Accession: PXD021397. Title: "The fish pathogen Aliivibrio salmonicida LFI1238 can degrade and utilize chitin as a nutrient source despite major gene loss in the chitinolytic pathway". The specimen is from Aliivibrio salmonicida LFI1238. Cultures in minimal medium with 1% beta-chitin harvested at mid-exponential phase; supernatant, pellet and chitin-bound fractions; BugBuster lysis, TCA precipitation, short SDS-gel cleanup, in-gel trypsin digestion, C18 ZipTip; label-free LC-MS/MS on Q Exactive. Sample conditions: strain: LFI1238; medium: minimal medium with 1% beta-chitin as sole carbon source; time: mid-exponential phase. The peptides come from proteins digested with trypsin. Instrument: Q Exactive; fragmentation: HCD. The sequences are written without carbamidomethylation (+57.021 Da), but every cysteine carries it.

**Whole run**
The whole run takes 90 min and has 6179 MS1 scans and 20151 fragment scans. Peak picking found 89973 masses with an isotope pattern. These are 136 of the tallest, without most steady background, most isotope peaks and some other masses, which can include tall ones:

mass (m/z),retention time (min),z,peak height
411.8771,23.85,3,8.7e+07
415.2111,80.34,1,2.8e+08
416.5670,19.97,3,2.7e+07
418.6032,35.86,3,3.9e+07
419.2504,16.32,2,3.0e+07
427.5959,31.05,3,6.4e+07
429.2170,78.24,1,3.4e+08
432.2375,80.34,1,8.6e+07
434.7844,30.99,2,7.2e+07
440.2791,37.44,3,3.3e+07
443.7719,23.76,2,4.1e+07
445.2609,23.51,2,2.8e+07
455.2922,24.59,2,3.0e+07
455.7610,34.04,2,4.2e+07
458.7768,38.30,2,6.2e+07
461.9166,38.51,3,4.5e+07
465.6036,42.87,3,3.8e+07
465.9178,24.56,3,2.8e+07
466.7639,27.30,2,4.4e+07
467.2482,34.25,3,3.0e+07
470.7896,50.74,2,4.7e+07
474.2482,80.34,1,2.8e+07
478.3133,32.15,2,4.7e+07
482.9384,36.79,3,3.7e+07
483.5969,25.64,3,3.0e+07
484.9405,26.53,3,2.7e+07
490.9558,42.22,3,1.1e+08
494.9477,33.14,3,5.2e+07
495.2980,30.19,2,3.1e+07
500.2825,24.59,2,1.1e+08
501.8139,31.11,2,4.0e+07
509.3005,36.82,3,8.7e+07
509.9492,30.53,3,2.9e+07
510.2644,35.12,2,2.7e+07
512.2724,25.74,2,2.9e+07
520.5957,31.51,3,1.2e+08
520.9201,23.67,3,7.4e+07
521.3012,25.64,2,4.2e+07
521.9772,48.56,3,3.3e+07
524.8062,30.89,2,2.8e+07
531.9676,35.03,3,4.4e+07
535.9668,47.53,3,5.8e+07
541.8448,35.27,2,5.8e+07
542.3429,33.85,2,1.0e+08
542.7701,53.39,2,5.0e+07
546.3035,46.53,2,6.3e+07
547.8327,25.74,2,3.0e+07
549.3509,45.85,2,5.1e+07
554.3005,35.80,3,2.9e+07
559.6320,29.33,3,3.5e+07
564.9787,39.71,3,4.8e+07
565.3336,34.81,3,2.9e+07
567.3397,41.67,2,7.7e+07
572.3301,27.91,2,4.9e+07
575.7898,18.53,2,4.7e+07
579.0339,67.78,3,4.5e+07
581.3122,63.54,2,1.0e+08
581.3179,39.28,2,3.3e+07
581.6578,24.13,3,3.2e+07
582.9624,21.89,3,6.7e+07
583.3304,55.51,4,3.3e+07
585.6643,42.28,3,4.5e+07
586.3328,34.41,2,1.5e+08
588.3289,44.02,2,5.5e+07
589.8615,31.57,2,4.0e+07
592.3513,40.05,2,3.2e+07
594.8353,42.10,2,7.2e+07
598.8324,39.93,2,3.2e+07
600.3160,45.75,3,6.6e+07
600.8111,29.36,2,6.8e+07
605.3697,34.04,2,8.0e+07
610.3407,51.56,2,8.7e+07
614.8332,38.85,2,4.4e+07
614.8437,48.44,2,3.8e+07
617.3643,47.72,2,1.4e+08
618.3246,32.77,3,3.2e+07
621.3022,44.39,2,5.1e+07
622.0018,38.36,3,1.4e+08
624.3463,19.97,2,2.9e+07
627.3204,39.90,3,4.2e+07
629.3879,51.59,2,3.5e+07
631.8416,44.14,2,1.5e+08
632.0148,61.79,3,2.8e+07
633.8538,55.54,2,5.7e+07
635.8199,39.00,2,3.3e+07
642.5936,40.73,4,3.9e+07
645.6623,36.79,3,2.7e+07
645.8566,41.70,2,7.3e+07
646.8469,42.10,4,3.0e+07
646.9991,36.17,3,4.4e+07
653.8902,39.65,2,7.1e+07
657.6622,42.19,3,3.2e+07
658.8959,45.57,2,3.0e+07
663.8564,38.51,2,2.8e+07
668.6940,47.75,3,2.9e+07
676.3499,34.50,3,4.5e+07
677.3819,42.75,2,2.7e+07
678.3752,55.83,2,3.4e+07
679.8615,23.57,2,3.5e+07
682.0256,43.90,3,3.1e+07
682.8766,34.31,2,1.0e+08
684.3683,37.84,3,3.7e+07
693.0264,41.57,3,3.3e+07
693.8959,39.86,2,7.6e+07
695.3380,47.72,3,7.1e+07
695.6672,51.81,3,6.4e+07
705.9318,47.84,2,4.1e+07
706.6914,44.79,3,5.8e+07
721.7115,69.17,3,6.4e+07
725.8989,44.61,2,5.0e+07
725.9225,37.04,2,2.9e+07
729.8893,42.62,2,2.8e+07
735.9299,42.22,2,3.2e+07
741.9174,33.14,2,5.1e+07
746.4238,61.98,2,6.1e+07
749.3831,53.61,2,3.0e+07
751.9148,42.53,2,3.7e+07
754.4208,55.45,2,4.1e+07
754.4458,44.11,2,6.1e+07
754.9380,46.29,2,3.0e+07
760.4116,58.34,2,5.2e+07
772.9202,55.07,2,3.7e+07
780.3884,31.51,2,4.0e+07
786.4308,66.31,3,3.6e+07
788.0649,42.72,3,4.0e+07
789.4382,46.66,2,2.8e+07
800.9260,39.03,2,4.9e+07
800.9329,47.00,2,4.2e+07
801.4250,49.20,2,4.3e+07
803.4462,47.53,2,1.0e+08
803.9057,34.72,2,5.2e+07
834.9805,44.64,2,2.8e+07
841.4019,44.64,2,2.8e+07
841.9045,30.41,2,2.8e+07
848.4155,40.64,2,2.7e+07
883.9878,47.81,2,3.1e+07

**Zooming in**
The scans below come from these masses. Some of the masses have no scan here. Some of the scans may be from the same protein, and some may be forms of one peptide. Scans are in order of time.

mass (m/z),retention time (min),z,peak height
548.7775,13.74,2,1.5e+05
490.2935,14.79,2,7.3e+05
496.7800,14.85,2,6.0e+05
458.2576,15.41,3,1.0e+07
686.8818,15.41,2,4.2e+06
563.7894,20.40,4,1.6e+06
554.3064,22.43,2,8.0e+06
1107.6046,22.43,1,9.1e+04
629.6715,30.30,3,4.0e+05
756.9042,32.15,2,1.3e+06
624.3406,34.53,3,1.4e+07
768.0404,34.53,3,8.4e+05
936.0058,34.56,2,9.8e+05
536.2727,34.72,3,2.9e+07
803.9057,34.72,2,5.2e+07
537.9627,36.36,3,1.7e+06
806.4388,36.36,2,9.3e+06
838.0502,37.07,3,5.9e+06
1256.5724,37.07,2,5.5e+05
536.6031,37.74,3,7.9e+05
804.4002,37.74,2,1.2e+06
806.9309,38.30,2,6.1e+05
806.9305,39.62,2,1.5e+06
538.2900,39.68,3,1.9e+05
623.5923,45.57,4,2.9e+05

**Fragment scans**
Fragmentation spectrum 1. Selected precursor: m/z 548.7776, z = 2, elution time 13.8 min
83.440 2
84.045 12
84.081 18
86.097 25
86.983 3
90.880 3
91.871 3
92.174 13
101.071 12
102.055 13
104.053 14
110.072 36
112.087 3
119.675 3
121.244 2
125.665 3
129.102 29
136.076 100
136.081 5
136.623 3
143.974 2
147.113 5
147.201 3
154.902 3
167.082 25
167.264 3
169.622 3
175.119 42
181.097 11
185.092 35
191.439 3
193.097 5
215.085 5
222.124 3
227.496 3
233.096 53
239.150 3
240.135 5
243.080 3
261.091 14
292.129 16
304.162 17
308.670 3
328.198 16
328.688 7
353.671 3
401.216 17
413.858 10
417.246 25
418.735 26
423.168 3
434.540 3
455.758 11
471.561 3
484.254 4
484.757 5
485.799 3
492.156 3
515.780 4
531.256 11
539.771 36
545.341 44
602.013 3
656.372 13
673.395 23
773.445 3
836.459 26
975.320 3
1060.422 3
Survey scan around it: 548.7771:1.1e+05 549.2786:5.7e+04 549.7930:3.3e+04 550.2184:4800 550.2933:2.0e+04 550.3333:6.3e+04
Peak annotations:
* 175.119 = y1+ +R
* 304.162 = y2+ +E
* 417.246 = y3+ +L
* 545.341 = y4+ +K
* 673.395 = y5+ +Q
* 836.459 = y6+ +Y
* 418.735 = y6++
* 484.254 = y7++ +M
* 261.091 = b2+ +EM
* 656.372 = y5-NH3+
* 328.198 = y5-H2O++
* 328.688 = y5-NH3++
* 243.080 = b2-H2O+
* 102.055 = a1+
* 233.096 = a2+
* 539.771 = precursor-H2O++
* 292.129 = int. YQ
* 423.168 = int. MYQ
* 84.045 = E-H2O immonium
* 84.081 = K-NH3 immonium
* 86.097 = L/I immonium
* 101.071 = Q immonium
* 104.053 = M immonium
* 112.087 = R-NH3 immonium
* 136.076 = Y immonium
* 484.757 = y7++ isotope
Possible sequences:
- EMYQKLER (prob. 99%)
From: Ribosome-associated inhibitor A (raiA, B6EGD2)

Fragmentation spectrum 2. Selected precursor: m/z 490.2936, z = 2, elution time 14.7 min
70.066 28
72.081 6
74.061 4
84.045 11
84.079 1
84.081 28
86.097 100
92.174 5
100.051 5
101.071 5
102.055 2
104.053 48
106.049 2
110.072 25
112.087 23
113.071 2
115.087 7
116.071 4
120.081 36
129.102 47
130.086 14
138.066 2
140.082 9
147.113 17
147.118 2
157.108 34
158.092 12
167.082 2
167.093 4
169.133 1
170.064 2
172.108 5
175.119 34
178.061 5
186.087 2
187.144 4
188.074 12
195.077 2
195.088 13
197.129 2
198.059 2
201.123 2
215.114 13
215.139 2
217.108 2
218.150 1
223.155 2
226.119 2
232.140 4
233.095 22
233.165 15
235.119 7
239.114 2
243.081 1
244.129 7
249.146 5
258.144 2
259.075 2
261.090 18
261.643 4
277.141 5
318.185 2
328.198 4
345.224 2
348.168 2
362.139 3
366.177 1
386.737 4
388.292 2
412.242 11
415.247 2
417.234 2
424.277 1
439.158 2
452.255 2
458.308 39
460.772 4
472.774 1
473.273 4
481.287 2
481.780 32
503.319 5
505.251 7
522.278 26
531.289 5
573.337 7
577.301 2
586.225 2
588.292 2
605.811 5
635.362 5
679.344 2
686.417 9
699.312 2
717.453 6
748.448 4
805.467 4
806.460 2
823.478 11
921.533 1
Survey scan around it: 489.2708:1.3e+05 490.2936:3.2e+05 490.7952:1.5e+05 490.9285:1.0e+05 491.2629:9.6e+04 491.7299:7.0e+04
Peak annotations:
* 175.119 = y1+ +R
* 232.140 = y2+ +G
* 345.224 = y3+ +I
* 458.308 = y4+ +I
* 573.337 = y5+ +D
* 686.417 = y6+ +L
* 823.478 = y7+ +H
* 412.242 = y7++
* 522.278 = b4+
* 261.643 = b4++
* 635.362 = b5+ +I
* 318.185 = b5++
* 748.448 = b6+ +I
* 805.467 = b7+ +G
* 157.108 = y1-H2O+
* 158.092 = y1-NH3+
* 215.114 = y2-NH3+
* 328.198 = y3-NH3+
* 277.141 = b2-NH3+
* 505.251 = b4-NH3+
* 481.287 = precursor-H2O++
* 481.780 = precursor-NH3++
* 366.177 = int. HLD
* 86.097 = L/I immonium
* 110.072 = H immonium
* 112.087 = R-NH3 immonium
Possible sequences:
- RHLDIIGR (prob. 99%)
From: Ribosome-associated inhibitor A (raiA, B6EGD2)

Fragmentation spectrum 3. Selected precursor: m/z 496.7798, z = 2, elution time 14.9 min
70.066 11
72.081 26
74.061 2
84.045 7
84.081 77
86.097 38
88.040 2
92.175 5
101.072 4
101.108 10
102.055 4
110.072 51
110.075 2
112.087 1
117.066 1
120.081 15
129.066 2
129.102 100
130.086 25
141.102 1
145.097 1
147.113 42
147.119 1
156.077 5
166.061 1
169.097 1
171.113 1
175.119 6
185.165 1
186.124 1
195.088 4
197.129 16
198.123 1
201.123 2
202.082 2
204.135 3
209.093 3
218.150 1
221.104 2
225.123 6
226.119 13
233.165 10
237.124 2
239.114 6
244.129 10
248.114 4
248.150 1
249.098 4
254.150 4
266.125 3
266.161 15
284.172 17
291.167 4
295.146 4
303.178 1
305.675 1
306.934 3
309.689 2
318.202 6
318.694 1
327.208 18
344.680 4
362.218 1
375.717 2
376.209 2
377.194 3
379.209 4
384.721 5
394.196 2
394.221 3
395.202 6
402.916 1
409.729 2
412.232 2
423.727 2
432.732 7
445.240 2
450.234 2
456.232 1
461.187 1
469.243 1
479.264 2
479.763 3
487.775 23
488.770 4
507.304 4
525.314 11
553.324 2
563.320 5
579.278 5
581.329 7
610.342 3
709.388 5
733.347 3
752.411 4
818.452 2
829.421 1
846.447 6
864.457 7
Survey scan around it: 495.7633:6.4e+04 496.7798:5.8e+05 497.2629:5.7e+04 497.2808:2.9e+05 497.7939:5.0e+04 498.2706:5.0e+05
Peak annotations:
* 147.113 = y1+ +K
* 284.172 = y2+ +H
* 412.232 = y3+ +Q
* 525.314 = y4+ +L
* 327.208 = y5++ +K
* 384.721 = y6++ +D
* 225.123 = b2+ +(pyro)-QL
* 581.329 = b5+ +DKL
* 291.167 = b5++
* 709.388 = b6+ +Q
* 846.447 = b7+ +H
* 423.727 = b7++
* 129.102 = y1-H2O+
* 130.086 = y1-NH3+
* 266.161 = y2-H2O+
* 394.221 = y3-H2O+
* 395.202 = y3-NH3+
* 507.304 = y4-H2O+
* 318.694 = y5-NH3++
* 375.717 = y6-H2O++
* 376.209 = y6-NH3++
* 450.234 = b4-H2O+
* 563.320 = b5-H2O+
* 829.421 = b7-NH3+
* 84.045 = a1+
* 197.129 = a2+
* 818.452 = a7+
* 487.775 = precursor-H2O++
* 379.209 = int. LQH
* 84.081 = K-NH3 immonium
* 86.097 = L/I immonium
* 88.040 = D immonium
* 101.072 = Q immonium
* 101.108 = K immonium
* 110.072 = H immonium
Possible sequences:
- (pyro)-QLDKLQHK (prob. 99%)
From: Ribosome-associated inhibitor A (raiA, B6EGD2)

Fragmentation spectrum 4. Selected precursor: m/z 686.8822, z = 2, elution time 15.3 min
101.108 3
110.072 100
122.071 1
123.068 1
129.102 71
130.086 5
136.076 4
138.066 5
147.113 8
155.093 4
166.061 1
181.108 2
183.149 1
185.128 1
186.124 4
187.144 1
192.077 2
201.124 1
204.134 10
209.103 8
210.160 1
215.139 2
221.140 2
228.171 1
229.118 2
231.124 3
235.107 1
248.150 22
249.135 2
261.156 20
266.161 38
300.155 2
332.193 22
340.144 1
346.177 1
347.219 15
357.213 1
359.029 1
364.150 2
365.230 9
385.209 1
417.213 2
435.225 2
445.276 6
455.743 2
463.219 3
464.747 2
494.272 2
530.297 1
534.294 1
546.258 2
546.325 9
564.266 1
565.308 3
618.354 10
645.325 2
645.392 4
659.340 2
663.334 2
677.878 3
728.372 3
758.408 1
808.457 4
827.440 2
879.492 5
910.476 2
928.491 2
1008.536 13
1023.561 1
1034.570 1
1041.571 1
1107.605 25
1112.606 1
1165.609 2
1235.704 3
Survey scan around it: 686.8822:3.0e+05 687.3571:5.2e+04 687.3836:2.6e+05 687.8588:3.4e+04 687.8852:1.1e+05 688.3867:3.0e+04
Peak annotations:
* 147.113 = y1+ +K
* 204.134 = y2+ +G
* 261.156 = y3+ +G
* 332.193 = y4+ +A
* 445.276 = y5+ +I
* 546.325 = y6+ +T
* 645.392 = y7+ +V
* 808.457 = y8+ +Y
* 879.492 = y9+ +A
* 1008.536 = y10+ +E
* 1107.605 = y11+ +V
* 1235.704 = y12+ +K
* 618.354 = y12++
* 266.161 = b2+ +HK
* 365.230 = b3+ +V
* 494.272 = b4+ +E
* 565.308 = b5+ +A
* 728.372 = b6+ +Y
* 827.440 = b7+ +V
* 928.491 = b8+ +T
* 464.747 = b8++
* 1041.571 = b9+ +I
* 1112.606 = b10+ +A
* 129.102 = y1-H2O+
* 130.086 = y1-NH3+
* 186.124 = y2-H2O+
* 248.150 = b2-H2O+
* 249.135 = b2-NH3+
* 347.219 = b3-H2O+
* 910.476 = b8-H2O+
* 455.743 = b8-H2O++
* 1023.561 = b9-H2O+
* 677.878 = precursor-H2O++
* 185.128 = int. IA
* 187.144 = int. TI-CO
* 201.124 = int. VT
* 215.139 = int. TI
* 228.171 = int. KV
* 229.118 = int. VE
* 235.107 = int. AY
* 300.155 = int. VEA
* 357.213 = int. KVE
* 364.150 = int. EAY
* 435.225 = int. AYVT
* 463.219 = int. VEAY
* 101.108 = K immonium
* 110.072 = H immonium
* 136.076 = Y immonium
Possible sequences:
- HKVEAYVTIAGGK (prob. 99%)
From: Ribosome-associated inhibitor A (raiA, B6EGD2)

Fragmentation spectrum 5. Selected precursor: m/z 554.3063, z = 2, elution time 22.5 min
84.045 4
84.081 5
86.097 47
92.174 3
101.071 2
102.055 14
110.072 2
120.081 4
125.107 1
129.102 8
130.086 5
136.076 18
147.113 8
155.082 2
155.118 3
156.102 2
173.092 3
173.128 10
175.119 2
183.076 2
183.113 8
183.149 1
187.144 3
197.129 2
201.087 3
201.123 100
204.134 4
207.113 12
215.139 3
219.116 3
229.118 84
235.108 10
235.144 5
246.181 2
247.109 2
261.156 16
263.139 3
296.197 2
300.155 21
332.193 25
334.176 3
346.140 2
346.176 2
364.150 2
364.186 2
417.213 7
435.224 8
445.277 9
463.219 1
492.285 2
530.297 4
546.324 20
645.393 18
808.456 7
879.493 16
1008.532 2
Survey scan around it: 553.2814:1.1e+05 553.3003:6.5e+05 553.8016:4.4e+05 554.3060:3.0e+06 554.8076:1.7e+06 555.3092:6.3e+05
Relative to scan 4, this peptide measures about 265.15 Da lighter. Shared peaks include that scan's y3+, y4+, y5+, y6+, y7+, y8+, y9+ and y10+. Moved by the same mass: that scan's b4+ to 229.118 (b2+ here), b5+ to 300.155 (b3+ here), b6+ to 463.219 (b4+ here).
Peak annotations:
* 147.113 = y1+ +K
* 204.134 = y2+ +G
* 261.156 = y3+ +G
* 332.193 = y4+ +A
* 445.277 = y5+ +I
* 546.324 = y6+ +T
* 645.393 = y7+ +V
* 808.456 = y8+ +Y
* 879.493 = y9+ +A
* 1008.532 = y10+ +E
* 229.118 = b2+ +VE
* 300.155 = b3+ +A
* 463.219 = b4+ +Y
* 129.102 = y1-H2O+
* 130.086 = y1-NH3+
* 201.123 = a2+
* 435.224 = a4+
* 173.092 = int. EA-CO
* 183.076 = int. EA-H2O
* 187.144 = int. TI-CO
* 197.129 = int. TI-H2O
* 201.087 = int. EA
* 207.113 = int. AY-CO
* 215.139 = int. TI
* 235.108 = int. AY
* 235.144 = int. YV-CO
* 263.139 = int. YV
* 334.176 = int. AYV
* 346.140 = int. EAY-H2O
* 346.176 = int. YVT-H2O
* 364.150 = int. EAY
* 364.186 = int. YVT
* 84.045 = E-H2O immonium
* 84.081 = K-NH3 immonium
* 86.097 = L/I immonium
* 102.055 = E immonium
* 136.076 = Y immonium
Possible sequences:
- VEAYVTIAGGK (prob. 99%)
From: Ribosome-associated inhibitor A (raiA, B6EGD2)

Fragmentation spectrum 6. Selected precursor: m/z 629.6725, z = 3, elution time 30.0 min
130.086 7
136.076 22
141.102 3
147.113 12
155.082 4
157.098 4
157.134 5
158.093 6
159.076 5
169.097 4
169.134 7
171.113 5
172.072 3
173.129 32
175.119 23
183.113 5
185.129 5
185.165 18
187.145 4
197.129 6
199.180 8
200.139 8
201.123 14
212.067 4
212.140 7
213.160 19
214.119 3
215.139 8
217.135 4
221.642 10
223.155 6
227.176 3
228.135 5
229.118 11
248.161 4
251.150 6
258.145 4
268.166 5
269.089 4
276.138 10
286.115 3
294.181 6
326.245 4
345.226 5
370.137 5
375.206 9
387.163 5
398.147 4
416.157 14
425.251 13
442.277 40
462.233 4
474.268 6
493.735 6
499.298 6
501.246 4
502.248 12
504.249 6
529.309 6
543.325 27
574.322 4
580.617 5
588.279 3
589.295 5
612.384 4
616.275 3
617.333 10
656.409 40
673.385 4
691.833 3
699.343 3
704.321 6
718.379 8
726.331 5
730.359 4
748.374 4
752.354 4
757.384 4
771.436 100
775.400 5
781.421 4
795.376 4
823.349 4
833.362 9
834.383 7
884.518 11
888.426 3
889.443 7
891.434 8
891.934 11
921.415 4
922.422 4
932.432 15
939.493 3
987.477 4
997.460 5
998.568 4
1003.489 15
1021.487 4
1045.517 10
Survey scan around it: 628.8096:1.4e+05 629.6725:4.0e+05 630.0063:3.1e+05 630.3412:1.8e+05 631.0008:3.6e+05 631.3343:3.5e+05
Peak annotations:
* 175.119 = y1+ +R
* 345.226 = y3+ +GI
* 442.277 = y4+ +P
* 221.642 = y4++
* 543.325 = y5+ +T
* 656.409 = y6+ +I
* 771.436 = y7+ +D
* 884.518 = y8+ +I
* 998.568 = y9+ +N
* 276.138 = b2+ +M(ox)K
* 375.206 = b3+ +V
* 504.249 = b4+ +E
* 617.333 = b5+ +I
* 718.379 = b6+ +T
* 775.400 = b7+ +G
* 889.443 = b8+ +N
* 1003.489 = b9+ +N
* 502.248 = b9++
* 158.093 = y1-NH3+
* 425.251 = y4-NH3+
* 212.140 = b2-CH4SO+
* 757.384 = b7-H2O+
* 939.493 = b9-CH4SO+
* 493.735 = b9-NH3++
* 155.082 = int. PG
* 159.076 = int. TG
* 171.113 = int. GI
* 172.072 = int. GN
* 187.145 = int. IT-CO
* 197.129 = int. IT-H2O
* 200.139 = int. NI-CO
* 201.123 = int. VE-CO
* 215.139 = int. IT
* 228.135 = int. NI
* 229.118 = int. VE
* 268.166 = int. PGI
* 286.115 = int. GNN
* 387.163 = int. TGNN
Possible sequences:
- M(ox)KVEITGNNIDITPGIR (prob. 99%)
From: Ribosome-associated inhibitor A (raiA, B6EGD2)

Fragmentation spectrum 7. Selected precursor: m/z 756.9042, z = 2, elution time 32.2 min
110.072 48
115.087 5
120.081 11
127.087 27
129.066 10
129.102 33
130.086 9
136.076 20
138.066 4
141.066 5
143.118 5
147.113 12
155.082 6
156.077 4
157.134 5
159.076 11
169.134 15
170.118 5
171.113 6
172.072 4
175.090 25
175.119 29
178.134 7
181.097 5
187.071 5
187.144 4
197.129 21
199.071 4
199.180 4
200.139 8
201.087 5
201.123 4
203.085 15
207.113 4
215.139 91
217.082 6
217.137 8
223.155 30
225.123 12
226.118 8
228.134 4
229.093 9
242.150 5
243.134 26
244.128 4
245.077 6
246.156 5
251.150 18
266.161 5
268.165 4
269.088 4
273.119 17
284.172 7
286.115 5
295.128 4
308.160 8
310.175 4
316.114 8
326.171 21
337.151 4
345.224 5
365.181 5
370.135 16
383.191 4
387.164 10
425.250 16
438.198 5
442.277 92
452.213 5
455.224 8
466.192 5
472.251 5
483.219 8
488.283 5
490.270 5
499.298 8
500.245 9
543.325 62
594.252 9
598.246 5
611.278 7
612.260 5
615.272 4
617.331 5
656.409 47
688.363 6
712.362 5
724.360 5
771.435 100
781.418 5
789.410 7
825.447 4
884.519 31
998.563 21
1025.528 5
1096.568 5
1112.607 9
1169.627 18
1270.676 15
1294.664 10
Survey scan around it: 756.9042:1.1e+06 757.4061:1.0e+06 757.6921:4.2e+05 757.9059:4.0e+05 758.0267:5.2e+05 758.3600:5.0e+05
Relative to scan 6, this peptide measures about 374.20 Da lighter. Recurring here: that scan's y1+, y3+, y4+, y5+, y6+, y7+, y8+ and y9+. Shifted by that mass: that scan's b5+ to 243.134 (b2+ here).
Peak annotations:
* 175.119 = y1+ +R
* 345.224 = y3+ +GI
* 442.277 = y4+ +P
* 543.325 = y5+ +T
* 656.409 = y6+ +I
* 771.435 = y7+ +D
* 884.519 = y8+ +I
* 998.563 = y9+ +N
* 1112.607 = y10+ +N
* 1169.627 = y11+ +G
* 1270.676 = y12+ +T
* 243.134 = b2+ +EI
* 425.250 = y4-NH3+
* 225.123 = b2-H2O+
* 326.171 = b3-H2O+
* 383.191 = b4-H2O+
* 611.278 = b6-H2O+
* 612.260 = b6-NH3+
* 724.360 = b7-H2O+
* 215.139 = a2+
* 127.087 = int. PG-CO
* 141.066 = int. TG-H2O
* 143.118 = int. GI-CO
* 155.082 = int. PG
* 159.076 = int. TG
* 171.113 = int. GI
* 172.072 = int. GN
* 200.139 = int. NI-CO
* 228.134 = int. NI
* 229.093 = int. NN
* 268.165 = int. PGI
* 273.119 = int. TGN
* 286.115 = int. GNN
* 387.164 = int. TGNN
Possible sequences:
- EITGNNIDITPGIR (prob. 99%)
From: Ribosome-associated inhibitor A (raiA, B6EGD2)

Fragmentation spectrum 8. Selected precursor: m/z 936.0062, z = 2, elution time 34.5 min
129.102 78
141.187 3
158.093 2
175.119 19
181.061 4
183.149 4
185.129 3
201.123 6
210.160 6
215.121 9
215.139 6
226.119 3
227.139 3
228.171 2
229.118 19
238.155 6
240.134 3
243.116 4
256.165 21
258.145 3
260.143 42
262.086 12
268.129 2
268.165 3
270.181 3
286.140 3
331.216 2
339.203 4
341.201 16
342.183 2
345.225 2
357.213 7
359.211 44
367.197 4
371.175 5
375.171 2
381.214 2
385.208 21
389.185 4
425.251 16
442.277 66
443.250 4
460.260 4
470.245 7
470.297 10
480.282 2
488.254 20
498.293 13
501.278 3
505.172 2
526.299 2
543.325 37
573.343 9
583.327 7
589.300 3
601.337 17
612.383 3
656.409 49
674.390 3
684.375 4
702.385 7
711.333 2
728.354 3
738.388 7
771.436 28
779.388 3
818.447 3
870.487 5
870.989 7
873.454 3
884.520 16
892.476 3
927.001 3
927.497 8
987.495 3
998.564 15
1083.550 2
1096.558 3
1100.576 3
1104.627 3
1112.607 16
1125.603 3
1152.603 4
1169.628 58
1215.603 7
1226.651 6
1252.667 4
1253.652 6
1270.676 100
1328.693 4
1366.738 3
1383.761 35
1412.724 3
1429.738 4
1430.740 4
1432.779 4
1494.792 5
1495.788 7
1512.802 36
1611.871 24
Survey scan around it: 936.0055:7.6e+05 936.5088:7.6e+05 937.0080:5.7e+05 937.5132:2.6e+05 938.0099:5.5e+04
Against scan 6, the neutral mass is about 16.00 Da lighter. The peaks in common include scan 6's y1+, y3+, y4+, y5+, y6+, y7+, y8+ and y9+. Moved by the same mass: that scan's b2+ to 260.143, b3+ to 359.211, b4+ to 488.254, b5+ to 601.337, b6+ to 702.385.
Peak annotations:
* 175.119 = y1+ +R
* 345.225 = y3+ +GI
* 442.277 = y4+ +P
* 543.325 = y5+ +T
* 656.409 = y6+ +I
* 771.436 = y7+ +D
* 884.520 = y8+ +I
* 998.564 = y9+ +N
* 1112.607 = y10+ +N
* 1169.628 = y11+ +G
* 1270.676 = y12+ +T
* 1383.761 = y13+ +I
* 1512.802 = y14+ +E
* 1611.871 = y15+ +V
* 870.487 = y16++ +K
* 260.143 = b2+ +MK
* 359.211 = b3+ +V
* 488.254 = b4+ +E
* 601.337 = b5+ +I
* 702.385 = b6+ +T
* 873.454 = b8+ +GN
* 987.495 = b9+ +N
* 1100.576 = b10+ +I
* 1215.603 = b11+ +D
* 1328.693 = b12+ +I
* 1429.738 = b13+ +T
* 158.093 = y1-NH3+
* 425.251 = y4-NH3+
* 526.299 = y5-NH3+
* 1152.603 = y11-NH3+
* 1252.667 = y12-H2O+
* 1253.652 = y12-NH3+
* 1366.738 = y13-NH3+
* 1494.792 = y14-H2O+
* 1495.788 = y14-NH3+
* 243.116 = b2-NH3+
* 341.201 = b3-H2O+
* 342.183 = b3-NH3+
* 470.245 = b4-H2O+
* 583.327 = b5-H2O+
* 684.375 = b6-H2O+
* 1083.550 = b10-NH3+
* 331.216 = a3+
* 460.260 = a4+
* 573.343 = a5+
* 674.390 = a6+
* 927.001 = precursor-H2O++
* 927.497 = precursor-NH3++
* 201.123 = int. VE-CO
* 215.139 = int. IT
* 228.171 = int. KV
* 229.118 = int. VE
* 268.165 = int. PGI
* 339.203 = int. KVE-H2O
* 357.213 = int. KVE
* 443.250 = int. VEIT
* 470.297 = int. KVEI
* 870.989 = y16++ isotope
* 1430.740 = b13+ isotope
Possible sequences:
- MKVEITGNNIDITPGIR (prob. 99%)
From: Ribosome-associated inhibitor A (raiA, B6EGD2)

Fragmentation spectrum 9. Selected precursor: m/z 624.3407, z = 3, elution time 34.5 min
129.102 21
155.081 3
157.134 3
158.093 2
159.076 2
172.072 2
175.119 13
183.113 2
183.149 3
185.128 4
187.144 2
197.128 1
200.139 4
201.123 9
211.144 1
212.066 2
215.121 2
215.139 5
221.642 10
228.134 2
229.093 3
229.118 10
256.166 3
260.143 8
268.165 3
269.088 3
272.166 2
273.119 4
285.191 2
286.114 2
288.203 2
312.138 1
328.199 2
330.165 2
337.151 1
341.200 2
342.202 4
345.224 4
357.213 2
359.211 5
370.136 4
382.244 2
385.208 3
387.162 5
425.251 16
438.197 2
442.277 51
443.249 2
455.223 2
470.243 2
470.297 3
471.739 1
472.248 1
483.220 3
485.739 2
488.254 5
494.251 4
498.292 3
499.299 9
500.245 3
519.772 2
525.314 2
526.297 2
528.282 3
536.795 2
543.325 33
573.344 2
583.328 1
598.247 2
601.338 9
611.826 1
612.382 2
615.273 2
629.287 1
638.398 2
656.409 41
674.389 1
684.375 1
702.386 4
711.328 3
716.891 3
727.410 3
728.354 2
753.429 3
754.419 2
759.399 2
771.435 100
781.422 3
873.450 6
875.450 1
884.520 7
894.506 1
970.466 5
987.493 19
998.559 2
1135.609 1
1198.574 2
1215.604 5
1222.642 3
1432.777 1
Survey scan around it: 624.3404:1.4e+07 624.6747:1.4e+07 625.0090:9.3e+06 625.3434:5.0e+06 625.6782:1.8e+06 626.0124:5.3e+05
Same neutral mass as scan 8, in a different charge state and at about the same time. Shared peaks include scan 8's y1+, y3+, y4+, y5+, y6+, y7+, y8+ and y9+.
Peak annotations:
* 175.119 = y1+ +R
* 288.203 = y2+ +I
* 345.224 = y3+ +G
* 442.277 = y4+ +P
* 221.642 = y4++
* 543.325 = y5+ +T
* 272.166 = y5++
* 656.409 = y6+ +I
* 771.435 = y7+ +D
* 884.520 = y8+ +I
* 998.559 = y9+ +N
* 260.143 = b2+ +MK
* 359.211 = b3+ +V
* 488.254 = b4+ +E
* 601.338 = b5+ +I
* 702.386 = b6+ +T
* 759.399 = b7+ +G
* 873.450 = b8+ +N
* 987.493 = b9+ +N
* 494.251 = b9++
* 1215.604 = b11+ +ID
* 158.093 = y1-NH3+
* 328.199 = y3-NH3+
* 425.251 = y4-NH3+
* 525.314 = y5-H2O+
* 526.297 = y5-NH3+
* 638.398 = y6-H2O+
* 753.429 = y7-H2O+
* 341.200 = b3-H2O+
* 470.243 = b4-H2O+
* 583.328 = b5-H2O+
* 684.375 = b6-H2O+
* 970.466 = b9-NH3+
* 485.739 = b9-NH3++
* 1198.574 = b11-NH3+
* 573.344 = a5+
* 674.389 = a6+
* 155.081 = int. PG
* 159.076 = int. TG
* 172.072 = int. GN
* 187.144 = int. IT-CO
* 197.128 = int. IT-H2O
* 200.139 = int. NI-CO
* 201.123 = int. VE-CO
* 215.139 = int. IT
* 228.134 = int. NI
* 229.093 = int. NN
* 229.118 = int. VE
* 268.165 = int. PGI
* 273.119 = int. TGN
* 286.114 = int. GNN
* 330.165 = int. DIT
* 342.202 = int. VEI
* 357.213 = int. KVE
* 387.162 = int. TGNN
* 443.249 = int. VEIT
* 470.297 = int. KVEI
Possible sequences:
- MKVEITGNNIDITPGIR (prob. 98%)
From: Ribosome-associated inhibitor A (raiA, B6EGD2)
Another precursor seems to contribute: IAAGQPLSFTQDDIKLR, charge 3, m/z 625.01; its peaks: b2+ 185.128, b3+ 256.166, y9+ 1135.609, y10+ 1222.642, y12+ 1432.777

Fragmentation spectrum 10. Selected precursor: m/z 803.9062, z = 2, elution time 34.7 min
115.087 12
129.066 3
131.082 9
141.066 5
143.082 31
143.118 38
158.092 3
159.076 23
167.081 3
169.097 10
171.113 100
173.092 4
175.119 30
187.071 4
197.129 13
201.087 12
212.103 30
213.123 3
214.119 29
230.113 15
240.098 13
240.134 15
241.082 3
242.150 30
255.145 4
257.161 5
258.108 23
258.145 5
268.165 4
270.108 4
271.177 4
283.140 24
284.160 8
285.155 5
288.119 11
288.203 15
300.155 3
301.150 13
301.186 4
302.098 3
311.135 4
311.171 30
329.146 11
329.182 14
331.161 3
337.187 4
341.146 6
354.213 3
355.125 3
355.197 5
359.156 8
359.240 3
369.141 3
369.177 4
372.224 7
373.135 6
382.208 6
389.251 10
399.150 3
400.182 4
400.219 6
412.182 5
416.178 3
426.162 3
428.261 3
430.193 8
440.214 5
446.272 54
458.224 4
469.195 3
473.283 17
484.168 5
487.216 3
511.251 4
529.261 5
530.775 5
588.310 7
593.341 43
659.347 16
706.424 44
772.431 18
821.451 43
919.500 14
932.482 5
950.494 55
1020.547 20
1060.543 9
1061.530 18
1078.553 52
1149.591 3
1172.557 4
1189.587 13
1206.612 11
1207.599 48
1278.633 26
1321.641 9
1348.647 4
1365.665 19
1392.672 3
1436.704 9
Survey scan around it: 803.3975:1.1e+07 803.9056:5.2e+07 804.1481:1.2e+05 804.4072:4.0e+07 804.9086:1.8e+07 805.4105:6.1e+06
Peak annotations:
* 175.119 = y1+ +R
* 288.203 = y2+ +I
* 389.251 = y3+ +T
* 446.272 = y4+ +G
* 593.341 = y5+ +F
* 706.424 = y6+ +L
* 821.451 = y7+ +D
* 950.494 = y8+ +E
* 1078.553 = y9+ +Q
* 1207.599 = y10+ +E
* 1278.633 = y11+ +A
* 1365.665 = y12+ +S
* 1436.704 = y13+ +A
* 171.113 = b2+ +VA
* 242.150 = b3+ +A
* 329.182 = b4+ +S
* 400.219 = b5+ +A
* 529.261 = b6+ +E
* 158.092 = y1-NH3+
* 271.177 = y2-NH3+
* 372.224 = y3-NH3+
* 428.261 = y4-H2O+
* 932.482 = y8-H2O+
* 1060.543 = y9-H2O+
* 1061.530 = y9-NH3+
* 530.775 = y9-H2O++
* 1189.587 = y10-H2O+
* 1348.647 = y12-NH3+
* 311.171 = b4-H2O+
* 382.208 = b5-H2O+
* 511.251 = b6-H2O+
* 143.118 = a2+
* 301.186 = a4+
* 115.087 = int. AA-CO
* 131.082 = int. AS-CO
* 141.066 = int. AS-H2O
* 143.082 = int. AA
* 159.076 = int. AS
* 173.092 = int. AE-CO
* 201.087 = int. AE
* 212.103 = int. AAS-H2O
* 230.113 = int. AAS
* 240.098 = int. EQ-H2O
* 258.108 = int. EQ
* 270.108 = int. SAE-H2O
* 288.119 = int. SAE
* 301.150 = int. AASA
* 311.135 = int. AEQ-H2O
* 329.146 = int. AEQ
* 355.125 = int. QED-H2O
* 359.156 = int. ASAE
* 373.135 = int. QED
* 416.178 = int. SAEQ
Possible sequences:
- VAASAEQEDLFGTIR (prob. 99%)
From: Ribosome-associated inhibitor A (raiA, B6EGD2)

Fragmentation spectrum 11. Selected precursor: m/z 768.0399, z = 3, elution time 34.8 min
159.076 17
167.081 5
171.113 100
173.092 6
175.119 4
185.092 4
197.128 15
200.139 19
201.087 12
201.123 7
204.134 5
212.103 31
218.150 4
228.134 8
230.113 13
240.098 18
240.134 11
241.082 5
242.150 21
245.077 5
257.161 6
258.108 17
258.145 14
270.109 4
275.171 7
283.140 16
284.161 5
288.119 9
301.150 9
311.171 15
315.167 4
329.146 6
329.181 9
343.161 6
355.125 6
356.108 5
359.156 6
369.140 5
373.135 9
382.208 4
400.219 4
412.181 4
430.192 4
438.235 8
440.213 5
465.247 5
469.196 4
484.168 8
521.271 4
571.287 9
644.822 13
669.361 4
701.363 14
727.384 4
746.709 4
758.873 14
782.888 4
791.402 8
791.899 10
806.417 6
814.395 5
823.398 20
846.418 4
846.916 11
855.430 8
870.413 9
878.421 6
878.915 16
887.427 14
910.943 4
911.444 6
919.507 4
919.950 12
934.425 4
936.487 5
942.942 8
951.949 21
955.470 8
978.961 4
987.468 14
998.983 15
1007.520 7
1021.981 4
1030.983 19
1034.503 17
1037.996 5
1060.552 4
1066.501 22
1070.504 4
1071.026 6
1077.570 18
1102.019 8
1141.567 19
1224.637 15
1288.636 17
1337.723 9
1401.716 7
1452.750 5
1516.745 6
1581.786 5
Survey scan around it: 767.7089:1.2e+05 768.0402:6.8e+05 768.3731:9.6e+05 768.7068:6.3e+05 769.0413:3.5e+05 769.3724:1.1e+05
Against scan 10, the neutral mass is about 695.30 Da heavier. Recurring here: scan 10's b2+, b3+, b4+ and b5+. Moved by the same mass: that scan's y1+ to 870.413 (y6+ here), y4+ to 1141.567 (y9+ here), y5+ to 1288.636 (y10+ here), y6+ to 1401.716 (y11+ here), y7+ to 1516.745 (y12+ here).
Peak annotations:
* 275.171 = y2+ +QK
* 438.235 = y3+ +Y
* 870.413 = y6+ +REM(ox)
* 1141.567 = y9+ +GTI
* 571.287 = y9++
* 1288.636 = y10+ +F
* 644.822 = y10++
* 1401.716 = y11+ +L
* 701.363 = y11++
* 1516.745 = y12+ +D
* 758.873 = y12++
* 823.398 = y13++ +E
* 887.427 = y14++ +Q
* 951.949 = y15++ +E
* 987.468 = y16++ +A
* 1030.983 = y17++ +S
* 1066.501 = y18++ +A
* 1102.019 = y19++ +A
* 171.113 = b2+ +VA
* 242.150 = b3+ +A
* 329.181 = b4+ +S
* 400.219 = b5+ +A
* 257.161 = y2-H2O+
* 258.145 = y2-NH3+
* 521.271 = y4-CH4SO+
* 806.417 = y6-CH4SO+
* 1077.570 = y9-CH4SO+
* 1224.637 = y10-CH4SO+
* 1337.723 = y11-CH4SO+
* 669.361 = y11-CH4SO++
* 1452.750 = y12-CH4SO+
* 1581.786 = y13-CH4SO+
* 791.402 = y13-CH4SO++
* 814.395 = y13-H2O++
* 855.430 = y14-CH4SO++
* 878.421 = y14-H2O++
* 878.915 = y14-NH3++
* 919.950 = y15-CH4SO++
* 942.942 = y15-H2O++
* 955.470 = y16-CH4SO++
* 978.961 = y16-NH3++
* 998.983 = y17-CH4SO++
* 1021.981 = y17-H2O++
* 1034.503 = y18-CH4SO++
* 311.171 = b4-H2O+
* 382.208 = b5-H2O+
* 746.709 = precursor-CH4SO+++
* 159.076 = int. AS
* 173.092 = int. AE-CO
* 201.087 = int. AE
* 212.103 = int. AAS-H2O
* 230.113 = int. AAS
* 240.098 = int. EQ-H2O
* 245.077 = int. ED
* 258.108 = int. EQ
* 270.109 = int. SAE-H2O
* 288.119 = int. SAE
* 301.150 = int. AASA
* 329.146 = int. AEQ
* 355.125 = int. QED-H2O
* 359.156 = int. ASAE
* 373.135 = int. QED
* 791.899 = y13-CH4SO++ isotope
Possible sequences:
- VAASAEQEDLFGTIREM(ox)YQK (prob. 99%)
From: Ribosome-associated inhibitor A (raiA, B6EGD2)

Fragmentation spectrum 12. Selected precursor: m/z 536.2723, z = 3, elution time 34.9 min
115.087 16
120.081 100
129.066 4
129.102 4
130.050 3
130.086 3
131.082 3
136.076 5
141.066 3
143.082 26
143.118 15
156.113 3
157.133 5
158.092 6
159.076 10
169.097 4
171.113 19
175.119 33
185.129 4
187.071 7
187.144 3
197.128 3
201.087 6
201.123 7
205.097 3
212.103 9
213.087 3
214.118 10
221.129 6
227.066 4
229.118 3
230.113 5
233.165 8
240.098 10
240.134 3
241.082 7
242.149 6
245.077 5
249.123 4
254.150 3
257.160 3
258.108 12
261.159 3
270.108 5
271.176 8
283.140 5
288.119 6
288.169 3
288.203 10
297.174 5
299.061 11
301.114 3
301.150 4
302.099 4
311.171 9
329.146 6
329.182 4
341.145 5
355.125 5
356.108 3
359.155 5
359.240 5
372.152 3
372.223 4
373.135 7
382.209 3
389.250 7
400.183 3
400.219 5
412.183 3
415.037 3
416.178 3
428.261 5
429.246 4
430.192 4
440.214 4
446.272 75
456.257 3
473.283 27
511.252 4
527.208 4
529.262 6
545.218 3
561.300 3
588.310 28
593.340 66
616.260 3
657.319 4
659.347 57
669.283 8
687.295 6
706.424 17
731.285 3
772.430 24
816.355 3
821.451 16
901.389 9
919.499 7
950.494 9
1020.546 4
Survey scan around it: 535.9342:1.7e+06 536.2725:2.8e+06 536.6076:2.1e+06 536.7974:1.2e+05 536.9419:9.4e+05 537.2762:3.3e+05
Same neutral mass as scan 10, at another charge and at about the same time. Shared peaks include scan 10's y1+, y2+, y3+, y4+, y5+, y6+, y7+ and y8+.
Peak annotations:
* 175.119 = y1+ +R
* 288.203 = y2+ +I
* 389.250 = y3+ +T
* 446.272 = y4+ +G
* 593.340 = y5+ +F
* 297.174 = y5++
* 706.424 = y6+ +L
* 821.451 = y7+ +D
* 950.494 = y8+ +E
* 171.113 = b2+ +VA
* 242.149 = b3+ +A
* 329.182 = b4+ +S
* 400.219 = b5+ +A
* 529.262 = b6+ +E
* 657.319 = b7+ +Q
* 901.389 = b9+ +ED
* 158.092 = y1-NH3+
* 271.176 = y2-NH3+
* 372.223 = y3-NH3+
* 428.261 = y4-H2O+
* 429.246 = y4-NH3+
* 288.169 = y5-H2O++
* 311.171 = b4-H2O+
* 382.209 = b5-H2O+
* 511.252 = b6-H2O+
* 143.118 = a2+
* 115.087 = int. AA-CO
* 131.082 = int. AS-CO
* 141.066 = int. AS-H2O
* 143.082 = int. AA
* 159.076 = int. AS
* 201.087 = int. AE
* 201.123 = int. DL-CO
* 205.097 = int. FG
* 212.103 = int. AAS-H2O
* 227.066 = int. ED-H2O
* 229.118 = int. DL
* 230.113 = int. AAS
* 233.165 = int. LF-CO
* 240.098 = int. EQ-H2O
* 245.077 = int. ED
* 258.108 = int. EQ
* 261.159 = int. LF
* 270.108 = int. SAE-H2O
* 288.119 = int. SAE
* 301.150 = int. AASA
* 329.146 = int. AEQ
* 355.125 = int. QED-H2O
* 359.155 = int. ASAE
* 373.135 = int. QED
* 416.178 = int. SAEQ
* 120.081 = F immonium
Possible sequences:
- VAASAEQEDLFGTIR (prob. 99%)
From: Ribosome-associated inhibitor A (raiA, B6EGD2)

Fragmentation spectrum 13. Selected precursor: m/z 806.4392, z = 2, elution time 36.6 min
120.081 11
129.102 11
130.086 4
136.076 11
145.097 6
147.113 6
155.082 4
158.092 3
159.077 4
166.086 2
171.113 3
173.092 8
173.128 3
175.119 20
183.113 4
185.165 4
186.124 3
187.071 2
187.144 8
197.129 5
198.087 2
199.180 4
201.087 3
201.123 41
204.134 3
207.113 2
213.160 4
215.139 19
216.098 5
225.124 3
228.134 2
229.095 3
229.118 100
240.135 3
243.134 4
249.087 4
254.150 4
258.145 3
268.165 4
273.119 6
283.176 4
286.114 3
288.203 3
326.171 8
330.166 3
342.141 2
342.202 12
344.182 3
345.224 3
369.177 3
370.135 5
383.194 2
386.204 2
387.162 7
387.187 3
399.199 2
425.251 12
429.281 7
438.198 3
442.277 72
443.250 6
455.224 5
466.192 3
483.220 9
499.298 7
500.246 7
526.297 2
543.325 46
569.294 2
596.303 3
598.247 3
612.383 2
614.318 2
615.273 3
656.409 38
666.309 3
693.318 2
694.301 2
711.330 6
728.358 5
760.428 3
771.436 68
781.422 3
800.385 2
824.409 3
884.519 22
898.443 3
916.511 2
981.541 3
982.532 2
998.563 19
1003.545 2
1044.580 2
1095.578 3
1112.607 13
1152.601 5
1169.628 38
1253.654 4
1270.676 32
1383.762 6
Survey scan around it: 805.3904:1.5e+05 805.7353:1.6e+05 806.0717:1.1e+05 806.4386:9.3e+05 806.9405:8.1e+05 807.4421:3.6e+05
Compared with scan 7, this peptide measures about 99.07 Da heavier. Shared peaks include scan 7's y5+, y6+, y7+, y8+, y9+, y10+, y11+ and y12+. Shifted by that mass: that scan's b2+ to 342.202 (b3+ here).
Peak annotations:
* 175.119 = y1+ +R
* 288.203 = y2+ +I
* 345.224 = y3+ +G
* 442.277 = y4+ +P
* 543.325 = y5+ +T
* 656.409 = y6+ +I
* 771.436 = y7+ +D
* 884.519 = y8+ +I
* 998.563 = y9+ +N
* 1112.607 = y10+ +N
* 1169.628 = y11+ +G
* 1270.676 = y12+ +T
* 1383.762 = y13+ +I
* 229.118 = b2+ +VE
* 342.202 = b3+ +I
* 443.250 = b4+ +T
* 614.318 = b6+ +GN
* 728.358 = b7+ +N
* 158.092 = y1-NH3+
* 425.251 = y4-NH3+
* 526.297 = y5-NH3+
* 981.541 = y9-NH3+
* 1095.578 = y10-NH3+
* 1253.654 = y12-NH3+
* 596.303 = b6-H2O+
* 711.330 = b7-NH3+
* 824.409 = b8-NH3+
* 201.123 = a2+
* 155.082 = int. PG
* 159.077 = int. TG
* 171.113 = int. GI
* 187.144 = int. IT-CO
* 197.129 = int. IT-H2O
* 215.139 = int. IT
* 225.124 = int. EI-H2O
* 228.134 = int. NI
* 229.095 = int. NN
* 243.134 = int. EI
* 268.165 = int. PGI
* 273.119 = int. TGN
* 286.114 = int. GNN
* 326.171 = int. EIT-H2O
* 330.166 = int. DIT
* 344.182 = int. EIT
* 386.204 = int. ITGN
* 387.162 = int. TGNN
* 399.199 = int. GNNI
Possible sequences:
- VEITGNNIDITPGIR (prob. 99%)
From: Ribosome-associated inhibitor A (raiA, B6EGD2)

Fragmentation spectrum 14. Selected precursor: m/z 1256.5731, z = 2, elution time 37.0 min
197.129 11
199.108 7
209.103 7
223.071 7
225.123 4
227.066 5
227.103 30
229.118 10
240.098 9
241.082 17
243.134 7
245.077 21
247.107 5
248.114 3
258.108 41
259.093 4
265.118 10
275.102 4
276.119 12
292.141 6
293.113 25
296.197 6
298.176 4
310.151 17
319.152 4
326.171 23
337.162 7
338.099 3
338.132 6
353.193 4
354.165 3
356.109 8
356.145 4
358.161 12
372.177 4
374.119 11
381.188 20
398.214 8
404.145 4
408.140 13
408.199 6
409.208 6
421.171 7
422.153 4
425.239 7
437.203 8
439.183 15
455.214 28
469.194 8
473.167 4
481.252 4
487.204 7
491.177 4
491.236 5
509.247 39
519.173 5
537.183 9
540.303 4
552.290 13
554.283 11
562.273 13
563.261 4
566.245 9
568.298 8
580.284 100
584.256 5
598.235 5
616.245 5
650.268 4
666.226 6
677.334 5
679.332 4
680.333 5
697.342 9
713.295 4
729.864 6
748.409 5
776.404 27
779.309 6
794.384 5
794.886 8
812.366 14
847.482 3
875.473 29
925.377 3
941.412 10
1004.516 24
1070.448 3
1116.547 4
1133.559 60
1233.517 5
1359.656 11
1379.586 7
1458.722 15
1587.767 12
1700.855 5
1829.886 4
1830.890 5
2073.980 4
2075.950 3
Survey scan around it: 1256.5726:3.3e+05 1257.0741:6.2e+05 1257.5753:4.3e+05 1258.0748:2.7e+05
Peak annotations:
* 276.119 = y2+ +EQ
* 439.183 = y3+ +Y
* 925.377 = y7+
* 1379.586 = y11+
* 310.151 = b3+ +ATH
* 381.188 = b4+ +A
* 509.247 = b5+ +Q
* 580.284 = b6+ +A
* 677.334 = b7+ +P
* 776.404 = b8+ +V
* 875.473 = b9+ +V
* 1004.516 = b10+ +E
* 1133.559 = b11+ +E
* 1359.656 = b13+ +PE
* 680.333 = b13++
* 1458.722 = b14+ +V
* 729.864 = b14++
* 1587.767 = b15+ +E
* 794.384 = b15++
* 1700.855 = b16+ +L
* 1829.886 = b17+ +E
* 258.108 = y2-H2O+
* 259.093 = y2-NH3+
* 421.171 = y3-H2O+
* 422.153 = y3-NH3+
* 666.226 = y5-NH3+
* 292.141 = b3-H2O+
* 491.236 = b5-H2O+
* 562.273 = b6-H2O+
* 563.261 = b6-NH3+
* 353.193 = a4+
* 481.252 = a5+
* 552.290 = a6+
* 748.409 = a8+
* 847.482 = a9+
* 197.129 = int. PV
* 199.108 = int. EP-CO
* 209.103 = int. HA
* 225.123 = int. EL-H2O
* 227.066 = int. ED-H2O
* 227.103 = int. EP
* 229.118 = int. VE
* 243.134 = int. EL
* 245.077 = int. ED
* 265.118 = int. EY-CO
* 275.102 = int. EY-H2O
* 293.113 = int. EY
* 296.197 = int. PVV
* 326.171 = int. PEV
* 337.162 = int. HAQ
* 338.132 = int. EEP-H2O
* 354.165 = int. ELE-H2O
* 356.109 = int. EDE-H2O
* 356.145 = int. EEP
* 358.161 = int. VEE
* 372.177 = int. ELE
* 374.119 = int. EDE
* 408.140 = int. DEY
* 408.199 = int. HAQA
* 425.239 = int. PVVE
* 455.214 = int. VEEP
* 487.204 = int. ELED
* 537.183 = int. EDEY
* 554.283 = int. PVVEE
* 568.298 = int. PEVEL
* 697.342 = int. PEVELE
* 794.886 = b15++ isotope
* 1830.890 = b17+ isotope
Possible sequences:
- ATHAQAPVVEEPEVELEDEYEQ (prob. 99%)
From: Ribosome-associated inhibitor A (raiA, B6EGD2)

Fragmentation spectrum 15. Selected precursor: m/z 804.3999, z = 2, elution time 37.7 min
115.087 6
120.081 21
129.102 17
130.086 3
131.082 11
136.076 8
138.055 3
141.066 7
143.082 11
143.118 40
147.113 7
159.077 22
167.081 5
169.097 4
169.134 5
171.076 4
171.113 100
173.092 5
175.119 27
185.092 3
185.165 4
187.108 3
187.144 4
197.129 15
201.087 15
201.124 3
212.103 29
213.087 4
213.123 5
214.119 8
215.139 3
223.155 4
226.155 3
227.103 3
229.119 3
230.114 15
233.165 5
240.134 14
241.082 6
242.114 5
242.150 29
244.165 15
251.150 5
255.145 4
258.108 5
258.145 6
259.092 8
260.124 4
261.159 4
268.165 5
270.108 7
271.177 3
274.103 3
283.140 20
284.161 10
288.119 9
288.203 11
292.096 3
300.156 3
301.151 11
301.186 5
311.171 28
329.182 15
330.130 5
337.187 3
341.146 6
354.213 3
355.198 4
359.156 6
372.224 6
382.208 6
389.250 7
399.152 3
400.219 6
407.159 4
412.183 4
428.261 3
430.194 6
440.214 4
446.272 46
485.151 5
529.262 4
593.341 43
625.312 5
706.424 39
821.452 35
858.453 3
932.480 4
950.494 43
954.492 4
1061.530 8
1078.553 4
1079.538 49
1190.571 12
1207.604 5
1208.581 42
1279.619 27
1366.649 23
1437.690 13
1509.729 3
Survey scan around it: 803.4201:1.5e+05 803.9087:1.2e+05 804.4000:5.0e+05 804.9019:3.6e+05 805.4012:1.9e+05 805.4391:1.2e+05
Against scan 10, this peptide measures about 0.99 Da heavier. Recurring here: that scan's y1+, y2+, y3+, y4+, y5+, y6+, y7+ and y8+. Moved by the same mass: scan 10's y9+ to 1079.538, y10+ to 1208.581, y11+ to 1279.619, y12+ to 1366.649, y13+ to 1437.690.
Peak annotations:
* 175.119 = y1+ +R
* 288.203 = y2+ +I
* 389.250 = y3+ +T
* 446.272 = y4+ +G
* 593.341 = y5+ +F
* 706.424 = y6+ +L
* 821.452 = y7+ +D
* 950.494 = y8+ +E
* 1079.538 = y9+ +Q(deam)
* 1208.581 = y10+ +E
* 1279.619 = y11+ +A
* 1366.649 = y12+ +S
* 1437.690 = y13+ +A
* 171.113 = b2+ +VA
* 242.150 = b3+ +A
* 329.182 = b4+ +S
* 400.219 = b5+ +A
* 529.262 = b6+ +E
* 271.177 = y2-NH3+
* 372.224 = y3-NH3+
* 428.261 = y4-H2O+
* 932.480 = y8-H2O+
* 1061.530 = y9-H2O+
* 1190.571 = y10-H2O+
* 311.171 = b4-H2O+
* 382.208 = b5-H2O+
* 143.118 = a2+
* 301.186 = a4+
* 115.087 = int. AA-CO
* 131.082 = int. AS-CO
* 141.066 = int. AS-H2O
* 143.082 = int. AA
* 159.077 = int. AS
* 173.092 = int. AE-CO
* 187.144 = int. TI-CO
* 197.129 = int. TI-H2O
* 201.087 = int. AE
* 201.124 = int. DL-CO
* 212.103 = int. AAS-H2O
* 215.139 = int. TI
* 229.119 = int. DL
* 230.114 = int. AAS
* 233.165 = int. LF-CO
* 241.082 = int. EQ(deam)-H2O
* 259.092 = int. EQ(deam)
* 261.159 = int. LF
* 270.108 = int. SAE-H2O
* 288.119 = int. SAE
* 301.151 = int. AASA
* 330.130 = int. AEQ(deam)
* 359.156 = int. ASAE
* 120.081 = F immonium
Possible sequences:
- VAASAEQ(deam)EDLFGTIR (prob. 99%)
From: Ribosome-associated inhibitor A (raiA, B6EGD2)

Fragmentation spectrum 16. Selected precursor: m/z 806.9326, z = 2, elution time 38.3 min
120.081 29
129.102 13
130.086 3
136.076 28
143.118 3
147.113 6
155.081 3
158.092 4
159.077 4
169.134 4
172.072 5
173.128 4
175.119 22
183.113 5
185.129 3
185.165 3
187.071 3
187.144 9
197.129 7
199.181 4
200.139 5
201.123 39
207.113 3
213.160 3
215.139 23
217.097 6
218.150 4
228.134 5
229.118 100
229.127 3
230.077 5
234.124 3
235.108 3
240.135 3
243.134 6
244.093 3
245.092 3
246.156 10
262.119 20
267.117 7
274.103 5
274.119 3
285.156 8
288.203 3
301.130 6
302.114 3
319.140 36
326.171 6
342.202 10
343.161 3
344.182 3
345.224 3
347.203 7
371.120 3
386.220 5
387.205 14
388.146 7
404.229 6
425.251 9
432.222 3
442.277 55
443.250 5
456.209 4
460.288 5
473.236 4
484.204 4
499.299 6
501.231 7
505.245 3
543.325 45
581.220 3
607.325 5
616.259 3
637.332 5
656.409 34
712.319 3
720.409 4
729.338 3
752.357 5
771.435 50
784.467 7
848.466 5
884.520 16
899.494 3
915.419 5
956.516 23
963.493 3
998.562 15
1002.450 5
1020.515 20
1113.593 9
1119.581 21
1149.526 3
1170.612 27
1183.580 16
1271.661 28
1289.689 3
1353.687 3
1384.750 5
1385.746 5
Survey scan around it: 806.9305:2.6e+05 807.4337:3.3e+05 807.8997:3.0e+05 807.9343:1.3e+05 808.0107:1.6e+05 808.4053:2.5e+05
Compared with scan 13, the neutral mass is about 0.99 Da heavier. Shared peaks include that scan's y2+, y3+, y4+, y5+, y6+, y7+, y8+ and y9+. Shifted by that mass: that scan's b7+ to 729.338, y10+ to 1113.593, y11+ to 1170.612, y12+ to 1271.661, y13+ to 1384.750.
Peak annotations:
* 175.119 = y1+ +R
* 288.203 = y2+ +I
* 345.224 = y3+ +G
* 442.277 = y4+ +P
* 543.325 = y5+ +T
* 656.409 = y6+ +I
* 771.435 = y7+ +D
* 386.220 = y7++
* 884.520 = y8+ +I
* 998.562 = y9+ +N
* 1113.593 = y10+ +N(deam)
* 1170.612 = y11+ +G
* 1271.661 = y12+ +T
* 1384.750 = y13+ +I
* 229.118 = b2+ +VE
* 342.202 = b3+ +I
* 443.250 = b4+ +T
* 729.338 = b7+ +GN(deam)N
* 158.092 = y1-NH3+
* 425.251 = y4-NH3+
* 712.319 = b7-NH3+
* 201.123 = a2+
* 155.081 = int. PG
* 159.077 = int. TG
* 187.144 = int. IT-CO
* 197.129 = int. IT-H2O
* 200.139 = int. NI-CO
* 215.139 = int. IT
* 228.134 = int. NI
* 230.077 = int. N(deam)N
* 243.134 = int. EI
* 274.103 = int. TGN(deam)
* 326.171 = int. EIT-H2O
* 343.161 = int. N(deam)NI
* 344.182 = int. EIT
* 388.146 = int. TGN(deam)N
* 1385.746 = y13+ isotope
Possible sequences:
- VEITGN(deam)NIDITPGIR (prob. 98%)
From: Ribosome-associated inhibitor A (raiA, B6EGD2)

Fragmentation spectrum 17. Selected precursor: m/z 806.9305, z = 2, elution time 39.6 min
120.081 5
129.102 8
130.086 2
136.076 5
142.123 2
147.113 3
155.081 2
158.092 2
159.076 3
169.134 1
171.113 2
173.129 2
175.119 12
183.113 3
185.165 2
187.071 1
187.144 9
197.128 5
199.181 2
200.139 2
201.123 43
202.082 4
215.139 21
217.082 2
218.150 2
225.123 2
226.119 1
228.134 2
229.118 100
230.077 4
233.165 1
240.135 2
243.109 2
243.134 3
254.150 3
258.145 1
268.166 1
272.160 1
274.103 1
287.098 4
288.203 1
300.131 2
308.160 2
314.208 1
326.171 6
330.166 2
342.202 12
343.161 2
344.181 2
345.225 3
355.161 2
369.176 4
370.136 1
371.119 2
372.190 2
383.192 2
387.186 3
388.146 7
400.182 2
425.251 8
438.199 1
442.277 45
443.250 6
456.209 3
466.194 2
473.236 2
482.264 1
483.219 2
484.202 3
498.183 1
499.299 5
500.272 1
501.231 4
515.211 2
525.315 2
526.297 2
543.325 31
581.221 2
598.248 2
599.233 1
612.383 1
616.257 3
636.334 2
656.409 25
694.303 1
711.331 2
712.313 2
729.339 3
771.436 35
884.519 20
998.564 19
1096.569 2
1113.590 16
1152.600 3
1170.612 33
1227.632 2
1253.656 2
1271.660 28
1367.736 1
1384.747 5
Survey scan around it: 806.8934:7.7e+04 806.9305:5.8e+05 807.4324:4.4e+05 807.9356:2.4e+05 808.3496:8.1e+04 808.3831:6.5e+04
Same precursor as scan 16. Shared peaks include scan 16's y6+, y7+, y8+, y9+, y10+, y11+, y12+ and y13+.
Peak annotations:
* 175.119 = y1+ +R
* 288.203 = y2+ +I
* 345.225 = y3+ +G
* 442.277 = y4+ +P
* 543.325 = y5+ +T
* 656.409 = y6+ +I
* 771.436 = y7+ +D
* 884.519 = y8+ +I
* 998.564 = y9+ +N
* 1113.590 = y10+ +N(deam)
* 1170.612 = y11+ +G
* 1271.660 = y12+ +T
* 636.334 = y12++
* 1384.747 = y13+ +I
* 229.118 = b2+ +VE
* 342.202 = b3+ +I
* 443.250 = b4+ +T
* 500.272 = b5+ +G
* 729.339 = b7+ +N(deam)N
* 158.092 = y1-NH3+
* 425.251 = y4-NH3+
* 525.315 = y5-H2O+
* 526.297 = y5-NH3+
* 1096.569 = y10-NH3+
* 1152.600 = y11-H2O+
* 1253.656 = y12-H2O+
* 482.264 = b5-H2O+
* 711.331 = b7-H2O+
* 712.313 = b7-NH3+
* 201.123 = a2+
* 314.208 = a3+
* 155.081 = int. PG
* 159.076 = int. TG
* 171.113 = int. GI
* 187.144 = int. IT-CO
* 197.128 = int. IT-H2O
* 200.139 = int. NI-CO
* 202.082 = int. N(deam)N-CO
* 215.139 = int. IT
* 225.123 = int. EI-H2O
* 228.134 = int. NI
* 230.077 = int. N(deam)N
* 243.134 = int. EI
* 254.150 = int. ITG-H2O
* 268.166 = int. PGI
* 272.160 = int. ITG
* 274.103 = int. TGN(deam)
* 287.098 = int. GN(deam)N
* 326.171 = int. EIT-H2O
* 330.166 = int. DIT
* 343.161 = int. N(deam)NI
* 344.181 = int. EIT
* 387.186 = int. ITGN(deam)
* 388.146 = int. TGN(deam)N
* 400.182 = int. GN(deam)NI
Possible sequences:
- VEITGN(deam)NIDITPGIR (prob. 98%)
From: Ribosome-associated inhibitor A (raiA, B6EGD2)

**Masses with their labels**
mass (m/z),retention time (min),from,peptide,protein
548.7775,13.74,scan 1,EMYQKLER,raiA
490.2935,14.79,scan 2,RHLDIIGR,raiA
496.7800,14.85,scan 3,(pyro)-QLDKLQHK,raiA
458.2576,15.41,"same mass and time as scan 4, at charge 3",HKVEAYVTIAGGK,raiA
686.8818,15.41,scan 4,HKVEAYVTIAGGK,raiA
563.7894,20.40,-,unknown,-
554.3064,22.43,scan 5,VEAYVTIAGGK,raiA
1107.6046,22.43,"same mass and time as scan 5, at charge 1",VEAYVTIAGGK,raiA
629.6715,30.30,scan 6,M(ox)KVEITGNNIDITPGIR,raiA
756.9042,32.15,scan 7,EITGNNIDITPGIR,raiA
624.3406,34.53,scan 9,MKVEITGNNIDITPGIR,raiA
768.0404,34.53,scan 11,VAASAEQEDLFGTIREM(ox)YQK,raiA
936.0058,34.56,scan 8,MKVEITGNNIDITPGIR,raiA
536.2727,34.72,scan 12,VAASAEQEDLFGTIR,raiA
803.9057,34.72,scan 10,VAASAEQEDLFGTIR,raiA
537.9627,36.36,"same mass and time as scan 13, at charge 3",VEITGNNIDITPGIR,raiA
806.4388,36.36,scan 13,VEITGNNIDITPGIR,raiA
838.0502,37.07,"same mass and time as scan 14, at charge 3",ATHAQAPVVEEPEVELEDEYEQ,raiA
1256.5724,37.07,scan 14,ATHAQAPVVEEPEVELEDEYEQ,raiA
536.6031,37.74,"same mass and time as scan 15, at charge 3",VAASAEQ(deam)EDLFGTIR,raiA
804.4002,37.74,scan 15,VAASAEQ(deam)EDLFGTIR,raiA
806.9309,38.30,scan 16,VEITGN(deam)NIDITPGIR,raiA
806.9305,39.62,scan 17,VEITGN(deam)NIDITPGIR,raiA
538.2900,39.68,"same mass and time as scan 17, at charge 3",VEITGN(deam)NIDITPGIR,raiA
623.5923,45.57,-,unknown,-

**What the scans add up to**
- Scans 1, 2, 3, 4, 5, 6, 7, 8, 9, 10, 11, 12, 13, 14, 15, 16 and 17: 11 peptides of Ribosome-associated inhibitor A (raiA, B6EGD2). These scans cover residues 1-17, 31-38, 50-93 and 99-120 of its 120 residues.